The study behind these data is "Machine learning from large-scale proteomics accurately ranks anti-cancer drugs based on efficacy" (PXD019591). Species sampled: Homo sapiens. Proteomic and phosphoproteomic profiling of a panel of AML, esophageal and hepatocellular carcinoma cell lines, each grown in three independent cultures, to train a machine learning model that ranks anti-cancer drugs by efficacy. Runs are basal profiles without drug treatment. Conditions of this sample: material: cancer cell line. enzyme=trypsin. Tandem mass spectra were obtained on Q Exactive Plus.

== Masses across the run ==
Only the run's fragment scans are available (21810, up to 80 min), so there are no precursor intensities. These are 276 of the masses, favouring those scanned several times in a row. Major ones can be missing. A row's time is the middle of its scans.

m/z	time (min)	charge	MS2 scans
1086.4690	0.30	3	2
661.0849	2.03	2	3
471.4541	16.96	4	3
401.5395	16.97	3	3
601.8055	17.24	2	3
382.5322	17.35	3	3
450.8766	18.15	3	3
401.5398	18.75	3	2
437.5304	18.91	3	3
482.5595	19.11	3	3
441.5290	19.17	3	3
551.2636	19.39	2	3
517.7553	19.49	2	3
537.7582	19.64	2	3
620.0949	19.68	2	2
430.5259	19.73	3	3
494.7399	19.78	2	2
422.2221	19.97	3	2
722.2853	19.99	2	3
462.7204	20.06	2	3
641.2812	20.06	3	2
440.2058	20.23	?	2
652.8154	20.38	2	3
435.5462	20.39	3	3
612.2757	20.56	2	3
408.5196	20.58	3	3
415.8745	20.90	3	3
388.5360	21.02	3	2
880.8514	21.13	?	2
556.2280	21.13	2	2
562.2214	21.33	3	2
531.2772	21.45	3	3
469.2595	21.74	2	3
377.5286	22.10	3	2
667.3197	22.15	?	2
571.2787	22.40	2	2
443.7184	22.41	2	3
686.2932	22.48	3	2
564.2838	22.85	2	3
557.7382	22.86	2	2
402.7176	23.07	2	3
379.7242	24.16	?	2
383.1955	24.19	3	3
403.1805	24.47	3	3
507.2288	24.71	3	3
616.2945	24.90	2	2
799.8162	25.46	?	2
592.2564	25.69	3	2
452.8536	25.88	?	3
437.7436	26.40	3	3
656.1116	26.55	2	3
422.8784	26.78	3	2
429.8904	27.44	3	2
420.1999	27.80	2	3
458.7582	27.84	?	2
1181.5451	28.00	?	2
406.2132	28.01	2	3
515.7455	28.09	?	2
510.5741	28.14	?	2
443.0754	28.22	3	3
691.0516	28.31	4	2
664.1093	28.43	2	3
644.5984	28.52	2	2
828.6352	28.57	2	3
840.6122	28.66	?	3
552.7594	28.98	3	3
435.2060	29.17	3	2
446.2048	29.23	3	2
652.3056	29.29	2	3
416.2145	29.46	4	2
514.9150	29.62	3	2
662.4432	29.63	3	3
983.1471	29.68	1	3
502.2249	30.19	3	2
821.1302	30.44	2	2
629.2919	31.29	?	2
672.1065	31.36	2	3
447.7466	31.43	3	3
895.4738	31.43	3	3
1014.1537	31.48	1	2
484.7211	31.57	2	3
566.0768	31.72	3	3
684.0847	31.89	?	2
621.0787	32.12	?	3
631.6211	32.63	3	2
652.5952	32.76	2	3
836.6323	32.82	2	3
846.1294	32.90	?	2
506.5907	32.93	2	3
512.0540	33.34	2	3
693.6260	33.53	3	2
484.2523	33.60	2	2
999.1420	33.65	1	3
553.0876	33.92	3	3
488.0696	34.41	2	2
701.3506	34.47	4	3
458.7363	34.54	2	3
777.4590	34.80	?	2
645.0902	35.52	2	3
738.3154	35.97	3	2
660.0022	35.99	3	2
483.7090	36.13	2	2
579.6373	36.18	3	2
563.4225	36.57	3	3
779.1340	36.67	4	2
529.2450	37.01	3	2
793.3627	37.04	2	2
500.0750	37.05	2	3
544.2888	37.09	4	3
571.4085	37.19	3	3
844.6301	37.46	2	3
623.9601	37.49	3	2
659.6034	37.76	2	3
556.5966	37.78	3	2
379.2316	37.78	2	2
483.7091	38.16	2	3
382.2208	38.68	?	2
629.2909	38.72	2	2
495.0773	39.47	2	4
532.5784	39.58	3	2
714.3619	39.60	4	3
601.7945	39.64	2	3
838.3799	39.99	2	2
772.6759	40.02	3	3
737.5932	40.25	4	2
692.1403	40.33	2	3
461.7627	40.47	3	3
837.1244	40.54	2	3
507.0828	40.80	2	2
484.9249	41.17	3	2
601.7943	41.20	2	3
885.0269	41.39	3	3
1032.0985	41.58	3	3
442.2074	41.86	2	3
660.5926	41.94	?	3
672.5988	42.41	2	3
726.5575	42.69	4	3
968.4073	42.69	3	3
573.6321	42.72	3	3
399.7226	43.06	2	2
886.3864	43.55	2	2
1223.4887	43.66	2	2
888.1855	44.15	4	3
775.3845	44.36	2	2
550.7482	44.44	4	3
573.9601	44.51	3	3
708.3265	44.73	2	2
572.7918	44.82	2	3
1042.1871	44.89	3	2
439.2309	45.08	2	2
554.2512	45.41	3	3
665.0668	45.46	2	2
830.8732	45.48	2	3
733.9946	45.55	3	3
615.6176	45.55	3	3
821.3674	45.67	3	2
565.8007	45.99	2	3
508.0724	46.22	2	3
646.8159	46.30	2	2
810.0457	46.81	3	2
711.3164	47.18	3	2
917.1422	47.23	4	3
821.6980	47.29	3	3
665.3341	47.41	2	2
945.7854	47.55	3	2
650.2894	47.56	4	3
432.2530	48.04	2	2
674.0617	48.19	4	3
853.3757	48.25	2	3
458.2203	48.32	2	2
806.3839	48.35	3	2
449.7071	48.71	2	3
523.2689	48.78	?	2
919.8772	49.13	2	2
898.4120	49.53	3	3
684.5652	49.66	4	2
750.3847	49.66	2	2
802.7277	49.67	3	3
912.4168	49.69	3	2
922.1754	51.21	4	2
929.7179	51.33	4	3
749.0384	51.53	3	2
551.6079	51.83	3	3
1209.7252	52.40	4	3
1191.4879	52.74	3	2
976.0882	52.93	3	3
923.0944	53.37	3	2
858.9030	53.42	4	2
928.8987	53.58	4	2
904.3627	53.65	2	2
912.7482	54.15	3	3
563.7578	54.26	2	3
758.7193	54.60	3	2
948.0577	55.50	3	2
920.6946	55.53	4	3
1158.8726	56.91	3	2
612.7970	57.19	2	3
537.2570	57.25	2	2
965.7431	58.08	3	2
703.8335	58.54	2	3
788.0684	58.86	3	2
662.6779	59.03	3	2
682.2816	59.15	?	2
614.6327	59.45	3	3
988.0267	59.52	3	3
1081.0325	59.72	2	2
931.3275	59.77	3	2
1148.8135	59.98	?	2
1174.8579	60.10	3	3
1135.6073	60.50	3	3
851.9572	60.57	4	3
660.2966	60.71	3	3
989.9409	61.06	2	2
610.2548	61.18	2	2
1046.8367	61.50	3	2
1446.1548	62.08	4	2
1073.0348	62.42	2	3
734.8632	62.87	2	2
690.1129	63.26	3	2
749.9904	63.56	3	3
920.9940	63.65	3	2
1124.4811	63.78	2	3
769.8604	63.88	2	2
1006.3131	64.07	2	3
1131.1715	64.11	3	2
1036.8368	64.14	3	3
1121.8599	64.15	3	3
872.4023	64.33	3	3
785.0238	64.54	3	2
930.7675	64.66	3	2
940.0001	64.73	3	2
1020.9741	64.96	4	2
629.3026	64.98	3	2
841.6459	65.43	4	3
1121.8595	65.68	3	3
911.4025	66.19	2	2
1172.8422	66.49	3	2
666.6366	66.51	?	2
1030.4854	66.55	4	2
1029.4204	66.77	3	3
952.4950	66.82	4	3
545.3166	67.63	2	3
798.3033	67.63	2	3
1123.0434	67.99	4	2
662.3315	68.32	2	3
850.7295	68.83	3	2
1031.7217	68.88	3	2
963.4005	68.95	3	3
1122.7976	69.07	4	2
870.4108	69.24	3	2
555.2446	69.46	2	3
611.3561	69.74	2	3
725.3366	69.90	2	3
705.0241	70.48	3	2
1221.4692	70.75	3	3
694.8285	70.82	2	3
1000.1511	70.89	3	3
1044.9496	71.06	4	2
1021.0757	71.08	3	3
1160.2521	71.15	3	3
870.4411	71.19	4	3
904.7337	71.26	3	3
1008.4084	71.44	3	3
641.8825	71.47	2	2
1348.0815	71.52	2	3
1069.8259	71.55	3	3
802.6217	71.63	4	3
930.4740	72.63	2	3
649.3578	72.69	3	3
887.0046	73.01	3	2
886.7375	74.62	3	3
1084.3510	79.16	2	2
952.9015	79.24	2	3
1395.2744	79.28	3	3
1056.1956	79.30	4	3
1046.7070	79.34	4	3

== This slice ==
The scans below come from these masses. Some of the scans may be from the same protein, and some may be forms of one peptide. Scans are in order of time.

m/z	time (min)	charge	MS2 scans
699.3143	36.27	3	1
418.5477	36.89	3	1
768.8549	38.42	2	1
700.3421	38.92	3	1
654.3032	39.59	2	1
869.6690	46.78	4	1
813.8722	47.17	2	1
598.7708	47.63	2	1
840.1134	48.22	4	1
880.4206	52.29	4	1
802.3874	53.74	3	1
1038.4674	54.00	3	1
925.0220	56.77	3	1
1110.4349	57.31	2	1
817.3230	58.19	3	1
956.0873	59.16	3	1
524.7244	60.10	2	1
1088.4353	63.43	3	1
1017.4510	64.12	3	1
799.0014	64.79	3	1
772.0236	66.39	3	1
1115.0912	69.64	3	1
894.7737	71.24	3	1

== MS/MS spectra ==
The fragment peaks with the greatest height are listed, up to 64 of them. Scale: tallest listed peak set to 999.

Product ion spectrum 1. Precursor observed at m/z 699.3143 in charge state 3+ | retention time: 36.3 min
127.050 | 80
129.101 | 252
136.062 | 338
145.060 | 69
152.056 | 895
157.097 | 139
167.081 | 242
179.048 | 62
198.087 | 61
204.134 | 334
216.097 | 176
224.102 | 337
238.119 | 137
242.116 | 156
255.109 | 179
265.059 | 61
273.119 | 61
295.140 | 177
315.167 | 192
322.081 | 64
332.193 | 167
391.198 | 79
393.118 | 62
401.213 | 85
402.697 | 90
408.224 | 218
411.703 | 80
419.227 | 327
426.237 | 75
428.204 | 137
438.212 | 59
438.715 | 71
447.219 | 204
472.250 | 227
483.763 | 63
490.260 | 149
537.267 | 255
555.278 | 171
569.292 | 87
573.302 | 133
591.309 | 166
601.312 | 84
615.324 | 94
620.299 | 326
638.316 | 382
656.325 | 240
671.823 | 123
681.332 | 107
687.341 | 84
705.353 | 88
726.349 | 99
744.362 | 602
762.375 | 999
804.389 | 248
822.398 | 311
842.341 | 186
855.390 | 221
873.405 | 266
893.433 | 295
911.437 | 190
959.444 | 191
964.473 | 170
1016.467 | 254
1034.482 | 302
Possible peptides:
1. S[Phospho]PGALETPSAAGSQGNTASQGK - 50%
2. SPGALETPS[Phospho]AAGSQGNTASQGK - 35%
3. SPGALETPSAAGS[Phospho]QGNTASQGK - 5%
The fragments leave the site open.
Protein: PALM2-AKAP2 fusion protein (PALM2AKAP2, Q9Y2D5)
Peak labels, taking the likeliest candidate:
762.375  y(8)
744.362  y(8)-H2O
638.316  b(7)-H3PO4
224.102  b(3)-H3PO4
204.134  y(2)
419.227  y(4)
822.398  b(9)-H3PO4
1034.482  y(11)
893.433  b(10)-H3PO4
873.405  y(9)-NH3
537.267  b(6)-H3PO4
1016.467  y(11)-H2O
129.101  y(1)-H2O
167.081  b(2)-H3PO4
472.250  y(5)-H2O
408.224  b(5)-H3PO4
315.167  y(3)-NH3
255.109  int. GSQ-H2O
295.140  b(4)-H3PO4
216.097  int. SQ
964.473  b(11)-H3PO4
332.193  y(3)
591.309  y(6)
490.260  y(5)
573.302  y(6)-H2O
671.823  y(15)-H2O 2+
705.353  y(7)
569.292  int. PGALET
401.213  y(4)-H2O
687.341  y(7)-H2O
127.050  int. GS-H2O
145.060  int. GS
322.081  b(3)
393.118  b(4)
273.119  int. GSQ
198.087  int. SQ-H2O
265.059  b(2)

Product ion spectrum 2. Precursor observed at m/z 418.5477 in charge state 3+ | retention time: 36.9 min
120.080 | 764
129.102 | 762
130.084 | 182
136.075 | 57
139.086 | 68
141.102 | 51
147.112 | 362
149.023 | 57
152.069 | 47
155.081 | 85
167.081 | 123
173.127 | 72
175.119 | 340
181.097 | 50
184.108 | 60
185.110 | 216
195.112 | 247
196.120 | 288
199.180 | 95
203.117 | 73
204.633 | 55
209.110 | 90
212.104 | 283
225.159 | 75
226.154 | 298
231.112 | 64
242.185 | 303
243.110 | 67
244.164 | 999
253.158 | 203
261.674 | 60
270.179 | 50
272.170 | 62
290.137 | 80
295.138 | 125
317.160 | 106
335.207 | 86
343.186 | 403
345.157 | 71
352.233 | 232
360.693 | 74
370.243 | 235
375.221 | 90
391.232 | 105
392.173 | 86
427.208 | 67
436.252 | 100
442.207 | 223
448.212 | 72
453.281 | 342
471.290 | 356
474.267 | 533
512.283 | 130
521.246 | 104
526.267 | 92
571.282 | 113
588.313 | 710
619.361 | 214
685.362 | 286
Possible peptides:
1. KLQTPNT[Phospho]FPK - 99%
Protein: Nucleolar and coiled-body phosphoprotein 1 (NOLC1, Q14978)
Peak labels:
244.164  y(2)
120.080  immonium F
129.102  y(1)-H2O
588.313  y(5)-H3PO4
474.267  y(4)-H3PO4
343.186  y(6)-H3PO4 2+
147.112  y(1)
471.290  b(4)
453.281  b(4)-H2O
242.185  b(2)
226.154  y(2)-H2O
196.120  y(3) 2+
685.362  y(6)-H3PO4
212.104  int. PN
370.243  b(3)
352.233  b(3)-H2O
130.084  y(1)-NH3
391.232  y(3)
392.173  y(6) 2+
225.159  b(2)-NH3
184.108  int. PN-CO

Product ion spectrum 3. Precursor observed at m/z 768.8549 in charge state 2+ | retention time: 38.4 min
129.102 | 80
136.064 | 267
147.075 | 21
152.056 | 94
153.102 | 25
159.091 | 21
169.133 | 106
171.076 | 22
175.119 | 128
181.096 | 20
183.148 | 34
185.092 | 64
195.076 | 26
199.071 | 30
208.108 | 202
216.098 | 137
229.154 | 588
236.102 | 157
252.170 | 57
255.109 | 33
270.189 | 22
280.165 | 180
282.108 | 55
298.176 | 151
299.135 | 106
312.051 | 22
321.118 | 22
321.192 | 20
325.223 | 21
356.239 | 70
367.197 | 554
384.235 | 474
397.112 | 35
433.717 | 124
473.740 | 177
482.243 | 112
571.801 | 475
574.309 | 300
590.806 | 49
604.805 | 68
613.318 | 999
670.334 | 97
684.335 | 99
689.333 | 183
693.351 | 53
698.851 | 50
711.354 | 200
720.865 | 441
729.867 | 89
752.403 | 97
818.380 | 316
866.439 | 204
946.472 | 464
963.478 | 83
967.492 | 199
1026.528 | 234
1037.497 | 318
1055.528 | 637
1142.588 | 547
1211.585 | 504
Possible peptides:
1. RINPPSSGGTSSS[Phospho]PI - 55%
Protein: POU domain, class 2, transcription factor 1 (POU2F1, P14859), if the peptide is right
Peak labels:
229.154  y(2)
384.235  b(3)
1037.497  b(11)-NH3
866.439  b(9)
967.492  b(10)
298.176  y(3)-H3PO4
752.403  b(7)
356.239  a(3)
270.189  b(2)

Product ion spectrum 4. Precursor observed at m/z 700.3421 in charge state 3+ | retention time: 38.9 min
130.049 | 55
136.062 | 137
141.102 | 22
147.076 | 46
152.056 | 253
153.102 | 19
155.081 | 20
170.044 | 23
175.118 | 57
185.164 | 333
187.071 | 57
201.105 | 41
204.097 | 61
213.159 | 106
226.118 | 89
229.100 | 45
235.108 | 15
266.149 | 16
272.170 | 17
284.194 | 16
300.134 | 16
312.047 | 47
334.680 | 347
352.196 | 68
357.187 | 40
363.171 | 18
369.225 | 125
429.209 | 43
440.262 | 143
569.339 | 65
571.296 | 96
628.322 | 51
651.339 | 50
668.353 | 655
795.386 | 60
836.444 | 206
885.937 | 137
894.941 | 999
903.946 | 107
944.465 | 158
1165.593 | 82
Possible peptides:
1. IVAERPGTNS[Phospho]TGPAPMAPPR - 55%
2. IVAERPGTNST[Phospho]GPAPMAPPR - 30%
3. IVAERPGT[Phospho]NSTGPAPMAPPR - 15%
The fragments leave the site open.
Protein: Transcription intermediary factor 1-beta (TRIM28, Q13263)
Peak labels, taking the likeliest candidate:
894.941  y(18)-H3PO4 2+
668.353  y(6)
334.680  y(6) 2+
185.164  a(2)
836.444  y(8)
944.465  y(19)-H3PO4 2+
440.262  y(4)
369.225  y(3)
213.159  b(2)
571.296  y(5)
226.118  int. GPA
1165.593  b(12)-H3PO4
352.196  y(3)-NH3
569.339  b(5)
175.118  y(1)
229.100  int. PM
201.105  int. PM-CO
357.187  int. AER
155.081  int. PG
272.170  y(2)
266.149  int. PAP
300.134  int. APM
284.194  b(3)

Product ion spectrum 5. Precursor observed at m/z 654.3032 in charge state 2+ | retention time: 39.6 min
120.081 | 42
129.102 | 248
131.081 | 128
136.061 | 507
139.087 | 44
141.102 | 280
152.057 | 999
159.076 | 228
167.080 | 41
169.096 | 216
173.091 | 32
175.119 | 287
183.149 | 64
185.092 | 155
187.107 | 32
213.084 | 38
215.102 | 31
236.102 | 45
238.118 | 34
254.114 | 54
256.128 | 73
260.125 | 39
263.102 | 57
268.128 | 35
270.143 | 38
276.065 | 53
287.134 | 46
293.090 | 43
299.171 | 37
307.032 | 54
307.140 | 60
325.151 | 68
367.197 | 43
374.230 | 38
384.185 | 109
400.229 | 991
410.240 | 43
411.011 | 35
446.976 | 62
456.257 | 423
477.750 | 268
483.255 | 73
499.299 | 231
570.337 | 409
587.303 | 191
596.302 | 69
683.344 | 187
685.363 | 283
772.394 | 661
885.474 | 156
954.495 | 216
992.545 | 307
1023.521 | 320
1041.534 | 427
Possible peptides:
1. APSS[Phospho]LSDAVPQR - 99%
Protein: SURP and G-patch domain-containing protein 2 (SUGP2, Q8IX01)
Peak labels:
400.229  y(3)
772.394  y(7)
1041.534  y(10)-H3PO4
570.337  y(5)
175.119  y(1)
685.363  y(6)
141.102  a(2)
477.750  y(9)-H3PO4 2+
499.299  y(4)
169.096  b(2)
954.495  y(9)-H3PO4
885.474  y(8)
185.092  int. PS
256.128  b(3)
325.151  b(4)-H3PO4
167.080  int. PS-H2O
238.118  b(3)-H2O

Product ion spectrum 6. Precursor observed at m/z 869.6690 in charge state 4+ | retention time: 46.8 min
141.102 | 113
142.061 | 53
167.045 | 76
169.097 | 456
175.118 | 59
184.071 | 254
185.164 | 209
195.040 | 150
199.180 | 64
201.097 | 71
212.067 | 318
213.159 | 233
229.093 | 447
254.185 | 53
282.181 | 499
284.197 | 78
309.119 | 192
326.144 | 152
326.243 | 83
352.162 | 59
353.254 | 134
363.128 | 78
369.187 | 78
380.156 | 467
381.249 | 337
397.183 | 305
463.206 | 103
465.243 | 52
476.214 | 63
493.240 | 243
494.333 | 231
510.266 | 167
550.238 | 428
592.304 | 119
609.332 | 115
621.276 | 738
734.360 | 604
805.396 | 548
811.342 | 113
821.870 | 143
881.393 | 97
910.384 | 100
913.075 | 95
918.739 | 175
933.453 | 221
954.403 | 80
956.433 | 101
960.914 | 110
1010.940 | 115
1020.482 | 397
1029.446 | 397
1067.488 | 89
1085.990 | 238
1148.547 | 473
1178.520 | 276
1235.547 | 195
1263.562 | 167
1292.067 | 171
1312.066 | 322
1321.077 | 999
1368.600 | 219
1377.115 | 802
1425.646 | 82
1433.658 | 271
Possible peptides:
1. NNPAIVIIGNNGQIHYDHQNDGASQALASC[Carbamidomethyl]QR - 99%
Protein: Protein ERGIC-53 (LMAN1, P49257)
Peak labels:
1321.077  y(24) 2+
621.276  y(5)
734.360  y(6)
805.396  y(7)
282.181  int. PAI
1148.547  y(11)
380.156  b(4)-NH3
169.097  int. PA
229.093  b(2)
550.238  y(4)
1020.482  y(9)
1029.446  y(18) 2+
381.249  int. PAIV
1312.066  y(24)-H2O 2+
212.067  b(2)-NH3
397.183  b(4)
1178.520  y(21) 2+
493.240  b(5)-NH3
1085.990  y(19) 2+
213.159  int. IV
494.333  int. PAIVI
933.453  y(8)
1368.600  y(25)-H2O 2+
185.164  int. IV-CO
1235.547  y(22) 2+
309.119  b(3)-NH3
918.739  y(25) 3+
1263.562  y(12)
510.266  b(5)
326.144  b(3)
821.870  y(15) 2+
592.304  b(6)-NH3
609.332  b(6)
141.102  int. PA-CO
960.914  y(17) 2+
463.206  y(3)
956.433  y(26) 3+
326.243  int. IVI
1425.646  y(26)-NH3 2+
284.197  int. AIV
369.187  a(4)
201.097  a(2)
175.118  y(1)

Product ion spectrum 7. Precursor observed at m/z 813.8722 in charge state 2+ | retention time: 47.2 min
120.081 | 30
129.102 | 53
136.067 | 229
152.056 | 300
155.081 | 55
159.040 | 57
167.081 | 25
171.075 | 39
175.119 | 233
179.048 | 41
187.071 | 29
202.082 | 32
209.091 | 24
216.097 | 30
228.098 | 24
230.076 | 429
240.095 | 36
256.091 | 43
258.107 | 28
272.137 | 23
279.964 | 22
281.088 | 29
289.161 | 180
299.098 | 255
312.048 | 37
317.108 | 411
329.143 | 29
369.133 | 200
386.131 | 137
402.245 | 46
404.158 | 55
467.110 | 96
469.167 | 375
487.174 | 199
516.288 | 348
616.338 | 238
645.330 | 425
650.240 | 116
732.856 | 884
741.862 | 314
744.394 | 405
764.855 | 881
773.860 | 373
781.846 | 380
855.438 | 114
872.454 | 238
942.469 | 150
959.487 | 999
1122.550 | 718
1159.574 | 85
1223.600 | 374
Possible peptides:
1. [Carbamyl]-DASSTYSQVENLNR - 90%
Protein: Leucine-rich repeat and WD repeat-containing protein 1 (LRWD1, Q9UFC0)
Peak labels:
959.487  y(8)
1122.550  y(9)
230.076  b(2)
645.330  y(5)
317.108  b(3)
744.394  y(6)
1223.600  y(10)
516.288  y(4)
299.098  b(3)-H2O
872.454  y(7)
175.119  y(1)
487.174  b(5)-H2O
289.161  y(2)
942.469  y(8)-NH3
386.131  b(4)-H2O
650.240  b(6)-H2O
159.040  b(1)
402.245  y(3)
202.082  a(2)
216.097  int. SQ
272.137  y(2)-NH3

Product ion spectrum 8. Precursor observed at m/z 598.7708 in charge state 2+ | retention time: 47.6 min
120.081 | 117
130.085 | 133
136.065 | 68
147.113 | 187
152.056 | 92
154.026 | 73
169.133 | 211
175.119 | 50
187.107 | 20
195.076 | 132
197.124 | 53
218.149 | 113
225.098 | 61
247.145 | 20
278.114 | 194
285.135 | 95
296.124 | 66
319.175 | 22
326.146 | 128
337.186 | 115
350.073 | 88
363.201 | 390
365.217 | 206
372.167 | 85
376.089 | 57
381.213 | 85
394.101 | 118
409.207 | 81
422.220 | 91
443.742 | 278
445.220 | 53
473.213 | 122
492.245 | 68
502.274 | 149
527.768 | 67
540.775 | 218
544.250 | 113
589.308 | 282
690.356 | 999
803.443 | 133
Possible peptides:
1. [Gln->pyro-Glu]-QT[Phospho]TITSHFAK - 50%
2. [Gln->pyro-Glu]-QTT[Phospho]ITSHFAK - 50%
The fragments leave the site open.
Protein: DNA (cytosine-5)-methyltransferase 1 (DNMT1, P26358)
Peak labels, taking the likeliest candidate:
690.356  y(6)
589.308  y(5)
443.742  y(8)-H2O 2+
365.217  y(3)
147.113  y(1)
502.274  y(4)
130.085  y(1)-NH3
803.443  y(7)
195.076  b(2)-H3PO4
326.146  int. TSH
473.213  int. TSHF
394.101  b(3)
120.081  immonium F
218.149  y(2)
285.135  int. HF
372.167  int. SHF
409.207  b(4)-H3PO4
296.124  b(3)-H3PO4
225.098  int. SH
376.089  b(3)-H2O

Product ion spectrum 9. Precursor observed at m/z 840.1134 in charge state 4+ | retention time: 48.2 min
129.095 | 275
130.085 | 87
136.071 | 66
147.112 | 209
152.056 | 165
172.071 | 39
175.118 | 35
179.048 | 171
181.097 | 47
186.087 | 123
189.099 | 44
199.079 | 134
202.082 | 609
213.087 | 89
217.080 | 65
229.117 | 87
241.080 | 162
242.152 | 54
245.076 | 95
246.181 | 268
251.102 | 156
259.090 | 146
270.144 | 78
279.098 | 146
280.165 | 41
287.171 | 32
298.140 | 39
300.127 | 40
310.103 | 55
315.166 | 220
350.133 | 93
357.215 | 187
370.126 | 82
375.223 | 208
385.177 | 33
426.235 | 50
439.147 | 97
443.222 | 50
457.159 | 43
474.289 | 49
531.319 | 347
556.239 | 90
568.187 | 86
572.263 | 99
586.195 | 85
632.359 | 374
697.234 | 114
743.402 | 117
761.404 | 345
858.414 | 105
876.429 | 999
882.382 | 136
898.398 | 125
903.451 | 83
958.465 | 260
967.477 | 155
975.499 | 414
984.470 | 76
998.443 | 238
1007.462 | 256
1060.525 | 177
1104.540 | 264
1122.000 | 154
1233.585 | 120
Possible peptides:
1. SNIQENT[Phospho]QTPTVQEESEEEEVDETGVEVK - 50%
2. SNIQENTQT[Phospho]PTVQEESEEEEVDETGVEVK - 40%
3. SNIQENTQTPTVQEES[Phospho]EEEEVDETGVEVK - 5%
The fragments leave the site open.
Protein: Nascent polypeptide-associated complex subunit alpha (NACA, Q13765)
Peak labels, taking the likeliest candidate:
876.429  y(8)
202.082  b(2)
975.499  y(9)
632.359  y(6)
531.319  y(5)
761.404  y(7)
246.181  y(2)
1104.540  y(10)
958.465  y(9)-NH3
998.443  b(9)-H3PO4
315.166  b(3)
147.112  y(1)
375.223  y(3)
357.215  y(3)-H2O
241.080  int. EE-H2O
259.090  int. EE
1233.585  y(11)
858.414  y(8)-H2O
572.263  b(5)
245.076  int. DE
130.085  y(1)-NH3
229.117  int. EV
217.080  int. ES
242.152  int. IQ
426.235  int. PTVQ
443.222  b(4)
474.289  y(4)
298.140  b(3)-NH3
287.171  a(3)

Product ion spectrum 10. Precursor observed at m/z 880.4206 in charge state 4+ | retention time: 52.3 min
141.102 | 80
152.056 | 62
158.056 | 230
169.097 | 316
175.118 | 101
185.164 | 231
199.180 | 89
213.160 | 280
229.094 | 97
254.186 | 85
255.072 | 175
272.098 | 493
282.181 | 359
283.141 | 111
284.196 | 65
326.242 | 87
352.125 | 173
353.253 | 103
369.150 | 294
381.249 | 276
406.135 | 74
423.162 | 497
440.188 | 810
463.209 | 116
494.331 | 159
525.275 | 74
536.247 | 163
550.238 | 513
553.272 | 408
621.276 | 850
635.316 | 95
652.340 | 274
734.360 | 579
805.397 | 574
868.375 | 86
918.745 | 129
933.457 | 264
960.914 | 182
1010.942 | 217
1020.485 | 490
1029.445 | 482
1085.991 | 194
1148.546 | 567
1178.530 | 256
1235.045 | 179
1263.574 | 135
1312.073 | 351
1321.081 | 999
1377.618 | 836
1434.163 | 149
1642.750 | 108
Relative to scan 6, the neutral mass is about 43.01 Da heavier. Shared peaks include scan 6's y(11), y(12), y(17) 2+, y(18) 2+, y(19) 2+, y(21) 2+, y(24) 2+ and y(25) 3+. Shifted by that mass: scan 6's b(2) to 272.098, b(3) to 369.150, b(4) to 440.188, b(5) to 553.272, b(6) to 652.340.
Possible peptides:
1. [Carbamyl]-NNPAIVIIGNNGQIHYDHQNDGASQALASC[Carbamidomethyl]QR - 75%
Protein: Protein ERGIC-53 (LMAN1, P49257), if the peptide is right
Peak labels:
1321.081  y(24) 2+
621.276  y(5)
1377.618  y(13)
440.188  b(4)
734.360  y(6)
805.397  y(7)
1148.546  y(11)
550.238  y(4)
423.162  b(4)-NH3
272.098  b(2)
1020.485  y(9)
1029.445  y(18) 2+
553.272  b(5)
282.181  int. PAI
1312.073  y(24)-H2O 2+
169.097  int. PA
369.150  b(3)
213.160  int. IV
381.249  int. PAIV
652.340  b(6)
933.457  y(8)
1178.530  y(21) 2+
185.164  int. IV-CO
158.056  b(1)
1085.991  y(19) 2+
960.914  y(17) 2+
255.072  b(2)-NH3
352.125  b(3)-NH3
536.247  b(5)-NH3
494.331  int. PAIVI
1434.163  y(26) 2+
1263.574  y(12)
918.745  y(25) 3+
463.209  y(3)
283.141  int. NPA
175.118  y(1)
229.094  int. NN
635.316  b(6)-NH3
326.242  int. IVI
141.102  int. PA-CO
525.275  a(5)
284.196  int. AIV

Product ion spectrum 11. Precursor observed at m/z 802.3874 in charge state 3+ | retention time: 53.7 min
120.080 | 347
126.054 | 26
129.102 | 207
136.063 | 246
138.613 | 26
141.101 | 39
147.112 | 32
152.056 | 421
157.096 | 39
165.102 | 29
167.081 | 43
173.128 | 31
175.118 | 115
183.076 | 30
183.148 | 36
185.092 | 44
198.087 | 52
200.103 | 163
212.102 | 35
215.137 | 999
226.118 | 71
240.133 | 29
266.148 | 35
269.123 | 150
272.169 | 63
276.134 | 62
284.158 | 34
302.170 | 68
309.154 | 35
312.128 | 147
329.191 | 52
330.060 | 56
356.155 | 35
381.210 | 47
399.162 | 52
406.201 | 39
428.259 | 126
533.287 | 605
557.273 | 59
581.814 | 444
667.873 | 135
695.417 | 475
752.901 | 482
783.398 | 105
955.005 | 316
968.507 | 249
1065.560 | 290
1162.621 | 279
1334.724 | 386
Possible peptides:
1. GDGVT[Phospho]PPAGTAAPAPPPLSQDVPGR - 85%
2. GDGVTPPAGT[Phospho]AAPAPPPLSQDVPGR - 5%
The fragments leave the site open.
Protein: Histone-lysine N-methyltransferase EHMT2 (EHMT2, Q96KQ7)
Peak labels, taking the likeliest candidate:
533.287  y(10) 2+
581.814  y(11) 2+
1065.560  y(10)
1162.621  y(11)
968.507  y(9)
428.259  y(4)
175.118  y(1)
226.118  int. PAG
329.191  y(3)
266.148  int. PPA
165.102  y(3) 2+
240.133  int. AAP

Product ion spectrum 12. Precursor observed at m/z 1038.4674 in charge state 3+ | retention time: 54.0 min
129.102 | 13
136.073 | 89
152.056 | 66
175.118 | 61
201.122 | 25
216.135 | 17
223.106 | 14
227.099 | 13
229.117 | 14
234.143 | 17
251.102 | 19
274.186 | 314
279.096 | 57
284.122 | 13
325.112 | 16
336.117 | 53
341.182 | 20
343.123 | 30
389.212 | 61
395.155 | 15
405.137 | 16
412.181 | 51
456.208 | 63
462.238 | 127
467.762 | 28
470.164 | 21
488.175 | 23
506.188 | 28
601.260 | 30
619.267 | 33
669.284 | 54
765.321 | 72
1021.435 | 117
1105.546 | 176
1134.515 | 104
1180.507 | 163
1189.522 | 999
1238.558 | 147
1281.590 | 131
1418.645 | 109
Possible peptides:
1. YDGSTIVPGEQGAEYQHFIQQC[Carbamidomethyl]TDDVR - 90%
Protein: Coactosin-like protein (COTL1, Q14019)
Peak labels:
1189.522  y(20) 2+
274.186  y(2)
1180.507  y(20)-H2O 2+
1281.590  y(10)
1021.435  y(8)
1418.645  y(11)
1134.515  y(9)
136.073  immonium Y
765.321  y(6)
175.118  y(1)
389.212  y(3)
279.096  b(2)
336.117  b(3)
412.181  int. PGEQ
619.267  b(6)-H2O
506.188  b(5)-H2O
251.102  a(2)
405.137  b(4)-H2O
284.122  int. PGE

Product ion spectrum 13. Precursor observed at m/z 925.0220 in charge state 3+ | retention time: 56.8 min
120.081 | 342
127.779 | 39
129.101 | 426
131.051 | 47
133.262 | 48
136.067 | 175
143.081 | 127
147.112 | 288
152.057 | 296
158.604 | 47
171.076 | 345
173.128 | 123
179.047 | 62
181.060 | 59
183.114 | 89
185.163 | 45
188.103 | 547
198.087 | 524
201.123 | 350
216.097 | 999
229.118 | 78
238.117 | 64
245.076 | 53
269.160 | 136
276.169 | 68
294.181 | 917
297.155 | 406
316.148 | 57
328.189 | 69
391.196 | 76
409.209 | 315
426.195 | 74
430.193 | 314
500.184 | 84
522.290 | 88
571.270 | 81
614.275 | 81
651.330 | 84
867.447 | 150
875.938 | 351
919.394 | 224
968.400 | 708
Possible peptides:
1. NTVDLVTTC[Carbamidomethyl]HIHS[Phospho]S[Phospho]S[Phospho]DDEIDFK - 40%
2. NTVDLVT[Phospho]TC[Carbamidomethyl]HIHS[Phospho]S[Phospho]SDDEIDFK - 10%
3. NTVDLVT[Phospho]TC[Carbamidomethyl]HIHS[Phospho]SS[Phospho]DDEIDFK - 10%
4. NTVDLVT[Phospho]TC[Carbamidomethyl]HIHSS[Phospho]S[Phospho]DDEIDFK - 5%
The fragments leave the site open.
Protein: Serine/threonine-protein phosphatase 6 regulatory subunit 3 (PPP6R3, Q5H9R7), if the peptide is right
Peak labels, taking the likeliest candidate:
216.097  b(2)
294.181  y(2)
188.103  a(2)
198.087  b(2)-H2O
129.101  y(1)-H2O
297.155  b(3)-H2O
201.123  int. TV
120.081  immonium F
409.209  y(3)
430.193  b(4)
147.112  y(1)
173.128  int. TV-CO
183.114  int. TV-H2O
522.290  y(4)
651.330  y(5)
571.270  b(10) 2+
229.118  int. DL
391.196  y(3)-H2O
276.169  y(2)-H2O
316.148  int. TVD
245.076  int. DE

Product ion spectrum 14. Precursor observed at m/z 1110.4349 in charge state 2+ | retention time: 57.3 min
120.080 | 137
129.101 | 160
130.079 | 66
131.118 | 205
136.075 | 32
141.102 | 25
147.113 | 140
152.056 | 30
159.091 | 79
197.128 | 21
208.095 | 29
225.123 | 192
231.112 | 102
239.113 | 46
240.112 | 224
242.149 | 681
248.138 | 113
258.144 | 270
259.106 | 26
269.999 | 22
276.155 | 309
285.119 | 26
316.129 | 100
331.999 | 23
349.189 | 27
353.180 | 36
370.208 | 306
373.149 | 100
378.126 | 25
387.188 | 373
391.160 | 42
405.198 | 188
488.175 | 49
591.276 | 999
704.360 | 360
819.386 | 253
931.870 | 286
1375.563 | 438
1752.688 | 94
Possible peptides:
1. IQQFDDGGS[Phospho]DEEDIWEEK - 99%
Protein: Serine/threonine-protein phosphatase 6 regulatory subunit 3 (PPP6R3, Q5H9R7)
Peak labels:
591.276  y(4)
242.149  b(2)
1375.563  y(12)-H3PO4
387.188  y(3)-H2O
704.360  y(5)
276.155  y(2)
370.208  b(3)
258.144  y(2)-H2O
819.386  y(6)
225.123  b(2)-NH3
405.198  y(3)
129.101  y(1)-H2O
147.113  y(1)
120.080  immonium F
316.129  int. WE
1752.688  y(15)-H3PO4
159.091  immonium W
391.160  int. QFD
353.180  b(3)-NH3
378.126  int. FDD

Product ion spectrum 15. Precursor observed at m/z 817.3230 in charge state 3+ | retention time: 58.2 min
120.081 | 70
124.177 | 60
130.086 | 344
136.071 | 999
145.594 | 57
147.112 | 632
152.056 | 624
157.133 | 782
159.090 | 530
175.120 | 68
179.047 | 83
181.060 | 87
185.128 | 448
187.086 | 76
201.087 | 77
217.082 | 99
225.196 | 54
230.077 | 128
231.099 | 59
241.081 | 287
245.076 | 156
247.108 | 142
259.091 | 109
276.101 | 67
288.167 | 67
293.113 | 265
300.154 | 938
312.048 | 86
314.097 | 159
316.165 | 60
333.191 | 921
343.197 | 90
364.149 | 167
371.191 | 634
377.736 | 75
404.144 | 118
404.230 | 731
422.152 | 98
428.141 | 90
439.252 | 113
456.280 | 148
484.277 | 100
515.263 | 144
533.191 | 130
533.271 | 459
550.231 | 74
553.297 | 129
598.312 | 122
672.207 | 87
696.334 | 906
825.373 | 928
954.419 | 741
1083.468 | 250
Possible peptides:
1. ALDALNT[Phospho]DDENDEEEYEAWK - 99%
Protein: Microfibrillar-associated protein 1 (MFAP1, P55081)
Peak labels:
300.154  b(3)
825.373  y(6)
333.191  y(2)
696.334  y(5)
157.133  a(2)
954.419  y(7)
404.230  y(3)
371.191  b(4)
147.112  y(1)
159.090  immonium W
533.271  y(4)
185.128  b(2)
130.086  y(1)-NH3
241.081  int. EE-H2O
293.113  int. EY
1083.468  y(8)
364.149  int. YEA
245.076  int. DE
456.280  a(5)
515.263  y(4)-H2O
230.077  int. ND
598.312  b(6)
404.144  int. EEY-H2O
259.091  int. EE
484.277  b(5)
217.082  int. DE-CO
422.152  int. EEY
343.197  a(4)
201.087  int. EA
550.231  int. YEAW
316.165  y(2)-NH3
231.099  int. EE-CO

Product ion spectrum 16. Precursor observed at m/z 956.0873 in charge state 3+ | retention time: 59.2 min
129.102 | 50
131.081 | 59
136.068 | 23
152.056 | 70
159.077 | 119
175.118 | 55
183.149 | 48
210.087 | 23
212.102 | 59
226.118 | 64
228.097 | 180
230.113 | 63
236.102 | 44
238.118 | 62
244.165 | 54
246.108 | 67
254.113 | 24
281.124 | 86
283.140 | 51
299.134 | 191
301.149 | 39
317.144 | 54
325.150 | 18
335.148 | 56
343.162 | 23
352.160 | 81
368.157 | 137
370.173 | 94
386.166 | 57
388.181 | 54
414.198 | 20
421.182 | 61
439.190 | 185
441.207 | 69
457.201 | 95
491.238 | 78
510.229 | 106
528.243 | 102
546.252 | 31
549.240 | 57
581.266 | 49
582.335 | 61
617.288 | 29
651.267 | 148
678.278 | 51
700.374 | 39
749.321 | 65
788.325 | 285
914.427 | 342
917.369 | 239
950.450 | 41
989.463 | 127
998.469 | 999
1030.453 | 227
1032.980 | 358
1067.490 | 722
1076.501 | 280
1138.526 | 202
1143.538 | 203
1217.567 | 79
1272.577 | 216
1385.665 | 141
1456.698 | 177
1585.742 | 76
Possible peptides:
1. SASASAAASS[Phospho]PAGGGAEALELLEHC[Carbamidomethyl]GVC[Carbamidomethyl]R - 98%
Protein: Transcription intermediary factor 1-beta (TRIM28, Q13263)
Peak labels:
998.469  y(19) 2+
1032.980  y(20)-H3PO4 2+
914.427  y(17) 2+
788.325  y(6)
1076.501  y(21)-H3PO4 2+
917.369  y(7)
1030.453  y(8)
1272.577  y(10)
1143.538  y(9)
299.134  b(4)-H2O
228.097  b(3)-H2O
1456.698  y(12)
651.267  y(5)
1385.665  y(11)
989.463  y(19)-H2O 2+
159.077  b(2)
528.243  b(7)-H2O
457.201  b(6)-H2O
1217.567  b(27)-H3PO4 2+
491.238  y(4)
1585.742  y(13)
246.108  b(3)
226.118  int. PAG
230.113  int. ASA
131.081  a(2)
212.102  int. ASA-H2O
386.166  b(5)-H2O
335.148  y(2)
175.118  y(1)
317.144  b(4)
283.140  int. PAGG
301.149  int. ASAA
546.252  b(7)
617.288  b(8)

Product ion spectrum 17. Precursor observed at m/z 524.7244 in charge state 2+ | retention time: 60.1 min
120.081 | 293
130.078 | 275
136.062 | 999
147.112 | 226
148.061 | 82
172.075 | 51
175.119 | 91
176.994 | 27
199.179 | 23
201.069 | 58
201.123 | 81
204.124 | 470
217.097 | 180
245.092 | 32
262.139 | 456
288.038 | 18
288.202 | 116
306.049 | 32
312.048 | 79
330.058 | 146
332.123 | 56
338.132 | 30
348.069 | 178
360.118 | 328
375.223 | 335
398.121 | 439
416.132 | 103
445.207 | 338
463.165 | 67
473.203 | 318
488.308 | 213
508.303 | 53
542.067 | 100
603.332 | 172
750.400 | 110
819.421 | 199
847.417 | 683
Possible peptides:
1. MS[Phospho]FDIIDK - 99%
Protein: SURP and G-patch domain-containing protein 2 (SUGP2, Q8IX01)
Peak labels:
262.139  y(2)
375.223  y(3)
120.081  immonium F
147.112  y(1)
488.308  y(4)
819.421  y(7)-H3PO4
603.332  y(5)
750.400  y(6)
463.165  b(4)-H3PO4
201.069  b(2)-H3PO4

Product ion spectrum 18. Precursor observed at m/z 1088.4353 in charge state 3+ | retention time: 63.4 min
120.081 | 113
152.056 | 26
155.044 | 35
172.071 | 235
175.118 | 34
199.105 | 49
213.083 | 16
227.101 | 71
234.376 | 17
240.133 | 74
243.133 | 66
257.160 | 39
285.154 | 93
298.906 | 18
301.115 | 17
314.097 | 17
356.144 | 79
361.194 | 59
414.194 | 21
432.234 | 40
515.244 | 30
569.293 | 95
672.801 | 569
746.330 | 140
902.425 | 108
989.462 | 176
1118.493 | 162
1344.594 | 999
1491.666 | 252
Possible peptides:
1. GNIETSS[Phospho]EDEDDTADLFPEESGFEHAWR - 35%
2. GNIETS[Phospho]SEDEDDTADLFPEESGFEHAWR - 35%
3. GNIETSSEDEDDT[Phospho]ADLFPEESGFEHAWR - 15%
The fragments leave the site open.
Protein: ESF1 homolog (ESF1, Q9H501)
Peak labels, taking the likeliest candidate:
1344.594  y(11)
672.801  y(11) 2+
1491.666  y(12)
172.071  b(2)
989.462  y(8)
1118.493  y(9)
746.330  y(12) 2+
120.081  immonium F
902.425  y(7)
569.293  y(4)
285.154  b(3)
356.144  int. PEE
227.101  int. PE
243.133  int. IE
361.194  y(2)
199.105  int. PE-CO
432.234  y(3)
257.160  a(3)
155.044  b(2)-NH3
175.118  y(1)
515.244  b(5)
414.194  b(4)

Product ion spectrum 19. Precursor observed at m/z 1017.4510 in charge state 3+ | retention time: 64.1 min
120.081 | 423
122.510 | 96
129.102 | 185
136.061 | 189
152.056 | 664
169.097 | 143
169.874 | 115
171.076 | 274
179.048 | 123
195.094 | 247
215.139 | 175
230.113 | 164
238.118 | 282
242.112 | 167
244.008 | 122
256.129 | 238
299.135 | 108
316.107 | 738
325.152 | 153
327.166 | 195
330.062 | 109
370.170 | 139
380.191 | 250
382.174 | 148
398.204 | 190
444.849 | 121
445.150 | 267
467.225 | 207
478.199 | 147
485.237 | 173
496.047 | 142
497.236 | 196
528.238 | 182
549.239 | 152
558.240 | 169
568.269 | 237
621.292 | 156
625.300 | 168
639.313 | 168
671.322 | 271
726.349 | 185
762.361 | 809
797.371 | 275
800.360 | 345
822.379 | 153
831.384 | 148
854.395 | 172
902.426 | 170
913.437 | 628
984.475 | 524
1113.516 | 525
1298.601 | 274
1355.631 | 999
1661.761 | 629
Possible peptides:
1. S[Phospho]TAPSAAASASASAAASSPAGGGAEALELLEHC[Carbamidomethyl] - 35%
2. STAPSAAASASASAAASS[Phospho]PAGGGAEALELLEHC[Carbamidomethyl] - 20%
3. STAPS[Phospho]AAASASASAAASSPAGGGAEALELLEHC[Carbamidomethyl] - 15%
4. ST[Phospho]APSAAASASASAAASSPAGGGAEALELLEHC[Carbamidomethyl] - 10%
The fragments leave the site open.
Protein: Transcription intermediary factor 1-beta (TRIM28, Q13263), if the peptide is right
Peak labels, taking the likeliest candidate:
1355.631  y(13)
762.361  y(15) 2+
316.107  y(2)
913.437  y(7)
1113.516  y(9)
984.475  y(8)
800.360  y(6)
238.118  int. APS-H2O
797.371  b(10)-H3PO4
171.076  b(2)-H3PO4
1298.601  y(12)
671.322  y(5)
445.150  y(3)
380.191  int. LEH
256.129  int. APS
568.269  b(7)-H3PO4
497.236  b(6)-H3PO4
327.166  int. APSA
398.204  int. PSAAA
726.349  b(9)-H3PO4
485.237  int. PSAAAS
558.240  y(4)
639.313  b(8)-H3PO4
242.112  b(3)-H3PO4
230.113  int. SAA
621.292  y(11) 2+
169.097  int. AP
179.048  y(1)

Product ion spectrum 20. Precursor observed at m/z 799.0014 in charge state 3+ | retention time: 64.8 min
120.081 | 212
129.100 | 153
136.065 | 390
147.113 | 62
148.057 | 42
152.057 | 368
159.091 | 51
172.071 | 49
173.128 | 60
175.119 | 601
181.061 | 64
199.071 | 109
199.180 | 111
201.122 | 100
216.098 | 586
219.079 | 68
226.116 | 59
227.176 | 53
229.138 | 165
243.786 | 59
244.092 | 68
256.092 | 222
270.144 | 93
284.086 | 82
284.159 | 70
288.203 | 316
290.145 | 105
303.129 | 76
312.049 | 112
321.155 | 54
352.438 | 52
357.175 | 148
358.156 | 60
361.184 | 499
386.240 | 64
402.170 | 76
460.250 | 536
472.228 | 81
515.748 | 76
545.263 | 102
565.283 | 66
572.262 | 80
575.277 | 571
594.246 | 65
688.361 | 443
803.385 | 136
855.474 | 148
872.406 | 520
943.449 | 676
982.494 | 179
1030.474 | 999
Possible peptides:
1. SQSSSLLDM[Oxidation]GNMSAS[Phospho]DLDVADR - 99%
Protein: Isoform 2 of Exocyst complex component 1 (EXOC1, Q9NV70-2) (or a close relative)
Peak labels:
1030.474  y(10)-H3PO4
943.449  y(9)-H3PO4
175.119  y(1)
216.098  b(2)
575.277  y(5)
460.250  y(4)
872.406  y(8)-H3PO4
361.184  y(3)
688.361  y(6)
803.385  y(7)
199.180  int. LL-CO
199.071  b(2)-NH3
290.145  y(2)
201.122  int. SL
472.228  y(9)-H3PO4 2+
572.262  b(6)-H2O
303.129  b(3)
219.079  int. MS
173.128  int. SL-CO
227.176  int. LL
172.071  int. GN

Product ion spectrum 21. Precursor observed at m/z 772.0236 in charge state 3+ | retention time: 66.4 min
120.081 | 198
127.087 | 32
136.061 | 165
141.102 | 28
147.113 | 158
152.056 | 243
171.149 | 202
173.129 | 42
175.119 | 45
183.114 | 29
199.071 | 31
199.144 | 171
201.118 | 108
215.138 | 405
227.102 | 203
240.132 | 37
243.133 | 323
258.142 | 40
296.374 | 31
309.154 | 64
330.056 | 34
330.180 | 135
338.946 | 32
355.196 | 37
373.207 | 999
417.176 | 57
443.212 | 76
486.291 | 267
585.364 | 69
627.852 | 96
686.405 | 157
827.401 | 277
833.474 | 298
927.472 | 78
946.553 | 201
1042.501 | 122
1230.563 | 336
Possible peptides:
1. IEEAMDGSET[Phospho]PQLFTVLPEK - 95%
Protein: Splicing factor 3B subunit 2 (SF3B2, Q13435)
Peak labels:
373.207  y(3)
215.138  a(2)
243.133  b(2)
833.474  y(7)
486.291  y(4)
227.102  int. PE
946.553  y(8)
120.081  immonium F
147.113  y(1)
686.405  y(6)
627.852  y(11)-H3PO4 2+
443.212  b(4)
585.364  y(5)
258.142  y(2)-H2O
355.196  y(3)-H2O

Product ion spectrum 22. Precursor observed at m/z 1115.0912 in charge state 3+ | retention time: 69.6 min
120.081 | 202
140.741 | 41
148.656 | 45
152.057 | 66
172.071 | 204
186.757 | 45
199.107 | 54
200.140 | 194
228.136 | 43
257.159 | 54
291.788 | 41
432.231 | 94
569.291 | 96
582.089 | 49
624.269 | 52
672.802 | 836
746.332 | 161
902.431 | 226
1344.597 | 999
Possible peptides:
1. GNIETS[Phospho]S[Phospho]EDEDDTADLFPEESGFEHAWR - 25%
2. GNIET[Phospho]SS[Phospho]EDEDDTADLFPEESGFEHAWR - 15%
3. GNIET[Phospho]S[Phospho]SEDEDDTADLFPEESGFEHAWR - 15%
4. GNIETS[Phospho]SEDEDDT[Phospho]ADLFPEESGFEHAWR - 15%
The fragments leave the site open.
Protein: ESF1 homolog (ESF1, Q9H501), if the peptide is right
Peak labels, taking the likeliest candidate:
1344.597  y(11)
672.802  y(11) 2+
902.431  y(7)
172.071  b(2)
120.081  immonium F
200.140  int. NI-CO
746.332  y(12) 2+
569.291  y(4)
432.231  y(3)
257.159  a(3)
624.269  y(10) 2+
228.136  int. NI

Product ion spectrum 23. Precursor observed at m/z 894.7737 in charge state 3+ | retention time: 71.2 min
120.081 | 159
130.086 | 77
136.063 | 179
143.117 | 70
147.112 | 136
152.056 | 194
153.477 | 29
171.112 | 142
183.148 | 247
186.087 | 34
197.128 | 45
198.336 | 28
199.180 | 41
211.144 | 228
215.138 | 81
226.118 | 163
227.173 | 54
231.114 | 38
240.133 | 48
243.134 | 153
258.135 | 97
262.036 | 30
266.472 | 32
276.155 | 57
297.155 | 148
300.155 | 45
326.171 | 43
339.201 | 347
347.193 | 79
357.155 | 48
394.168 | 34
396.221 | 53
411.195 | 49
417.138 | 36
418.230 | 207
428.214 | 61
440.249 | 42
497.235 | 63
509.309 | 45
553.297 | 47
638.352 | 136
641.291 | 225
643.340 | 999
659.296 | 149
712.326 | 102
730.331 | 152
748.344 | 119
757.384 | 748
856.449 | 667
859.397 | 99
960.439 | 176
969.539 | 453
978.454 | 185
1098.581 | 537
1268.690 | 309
Possible peptides:
1. SSGTASSVAFT[Phospho]PLQGLEIVNPQAAEK - 35%
2. S[Phospho]SGTASSVAFTPLQGLEIVNPQAAEK - 25%
3. SS[Phospho]GTASSVAFTPLQGLEIVNPQAAEK - 10%
4. SSGTAS[Phospho]SVAFTPLQGLEIVNPQAAEK - 5%
The fragments leave the site open.
Protein: U4/U6 small nuclear ribonucleoprotein Prp31 (PRPF31, Q8WWY3), if the peptide is right
Peak labels, taking the likeliest candidate:
643.340  y(6)
757.384  y(7)
856.449  y(8)
1098.581  y(10)
969.539  y(9)
339.201  int. PLQ
1268.690  y(12)
183.148  int. PL-CO
211.144  int. PL
418.230  y(4)
978.454  b(11)-H3PO4
226.118  int. PQ
120.081  immonium F
243.134  int. LE
730.331  b(9)-H2O
659.296  b(8)-H2O
297.155  int. PQA
171.112  int. VA
147.112  y(1)
638.352  int. PLQGLE
748.344  b(9)
215.138  int. LE-CO
347.193  y(3)
130.086  y(1)-NH3
143.117  int. VA-CO
497.235  int. PQAAE
428.214  int. QGLE
276.155  y(2)
396.221  int. PLQG
300.155  int. GLE
509.309  int. PLQGL
186.087  int. QG

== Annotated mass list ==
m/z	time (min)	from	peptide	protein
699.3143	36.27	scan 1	S[Phospho]PGALETPSAAGSQGNTASQGK (site uncertain)	PALM2AKAP2
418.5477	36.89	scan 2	KLQTPNT[Phospho]FPK	NOLC1
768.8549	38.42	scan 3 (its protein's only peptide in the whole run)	RINPPSSGGTSSS[Phospho]PI (uncertain)	POU2F1, if the peptide is right (rests on one peptide)
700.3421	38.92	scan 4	IVAERPGTNS[Phospho]TGPAPMAPPR (site uncertain)	TRIM28
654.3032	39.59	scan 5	APSS[Phospho]LSDAVPQR	SUGP2
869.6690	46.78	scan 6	NNPAIVIIGNNGQIHYDHQNDGASQALASC[Carbamidomethyl]QR	LMAN1
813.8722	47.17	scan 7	[Carbamyl]-DASSTYSQVENLNR	LRWD1
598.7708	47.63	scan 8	[Gln->pyro-Glu]-QT[Phospho]TITSHFAK (site uncertain)	DNMT1
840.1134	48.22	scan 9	SNIQENT[Phospho]QTPTVQEESEEEEVDETGVEVK (site uncertain)	NACA
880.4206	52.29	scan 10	[Carbamyl]-NNPAIVIIGNNGQIHYDHQNDGASQALASC[Carbamidomethyl]QR (uncertain)	LMAN1, if the peptide is right
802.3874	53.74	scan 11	GDGVT[Phospho]PPAGTAAPAPPPLSQDVPGR (site uncertain)	EHMT2
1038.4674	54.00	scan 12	YDGSTIVPGEQGAEYQHFIQQC[Carbamidomethyl]TDDVR	COTL1
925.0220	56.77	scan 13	NTVDLVTTC[Carbamidomethyl]HIHS[Phospho]S[Phospho]S[Phospho]DDEIDFK (only a guess)	PPP6R3, if the peptide is right
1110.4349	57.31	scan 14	IQQFDDGGS[Phospho]DEEDIWEEK	PPP6R3
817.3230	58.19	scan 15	ALDALNT[Phospho]DDENDEEEYEAWK	MFAP1
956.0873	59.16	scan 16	SASASAAASS[Phospho]PAGGGAEALELLEHC[Carbamidomethyl]GVC[Carbamidomethyl]R	TRIM28
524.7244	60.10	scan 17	MS[Phospho]FDIIDK	SUGP2
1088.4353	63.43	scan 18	GNIETSS[Phospho]EDEDDTADLFPEESGFEHAWR (site uncertain)	ESF1
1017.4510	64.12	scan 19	S[Phospho]TAPSAAASASASAAASSPAGGGAEALELLEHC[Carbamidomethyl] (only a guess)	TRIM28, if the peptide is right
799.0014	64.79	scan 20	SQSSSLLDM[Oxidation]GNMSAS[Phospho]DLDVADR	EXOC1 (or a close relative)
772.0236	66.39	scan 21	IEEAMDGSET[Phospho]PQLFTVLPEK	SF3B2
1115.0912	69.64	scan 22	GNIETS[Phospho]S[Phospho]EDEDDTADLFPEESGFEHAWR (only a guess)	ESF1, if the peptide is right
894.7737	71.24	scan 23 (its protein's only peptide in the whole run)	SSGTASSVAFT[Phospho]PLQGLEIVNPQAAEK (only a guess)	PRPF31, if the peptide is right (rests on one peptide)

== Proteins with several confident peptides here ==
- Scans 4 and 16: 2 peptides of Transcription intermediary factor 1-beta (TRIM28, Q13263). These scans cover residues 41-69 and 408-427 of its 835 residues. Scan 19 may belong here too.
- Scans 5 and 17: 2 peptides of SURP and G-patch domain-containing protein 2 (SUGP2, Q8IX01). These scans cover residues 314-321 and 570-581 of its 1082 residues.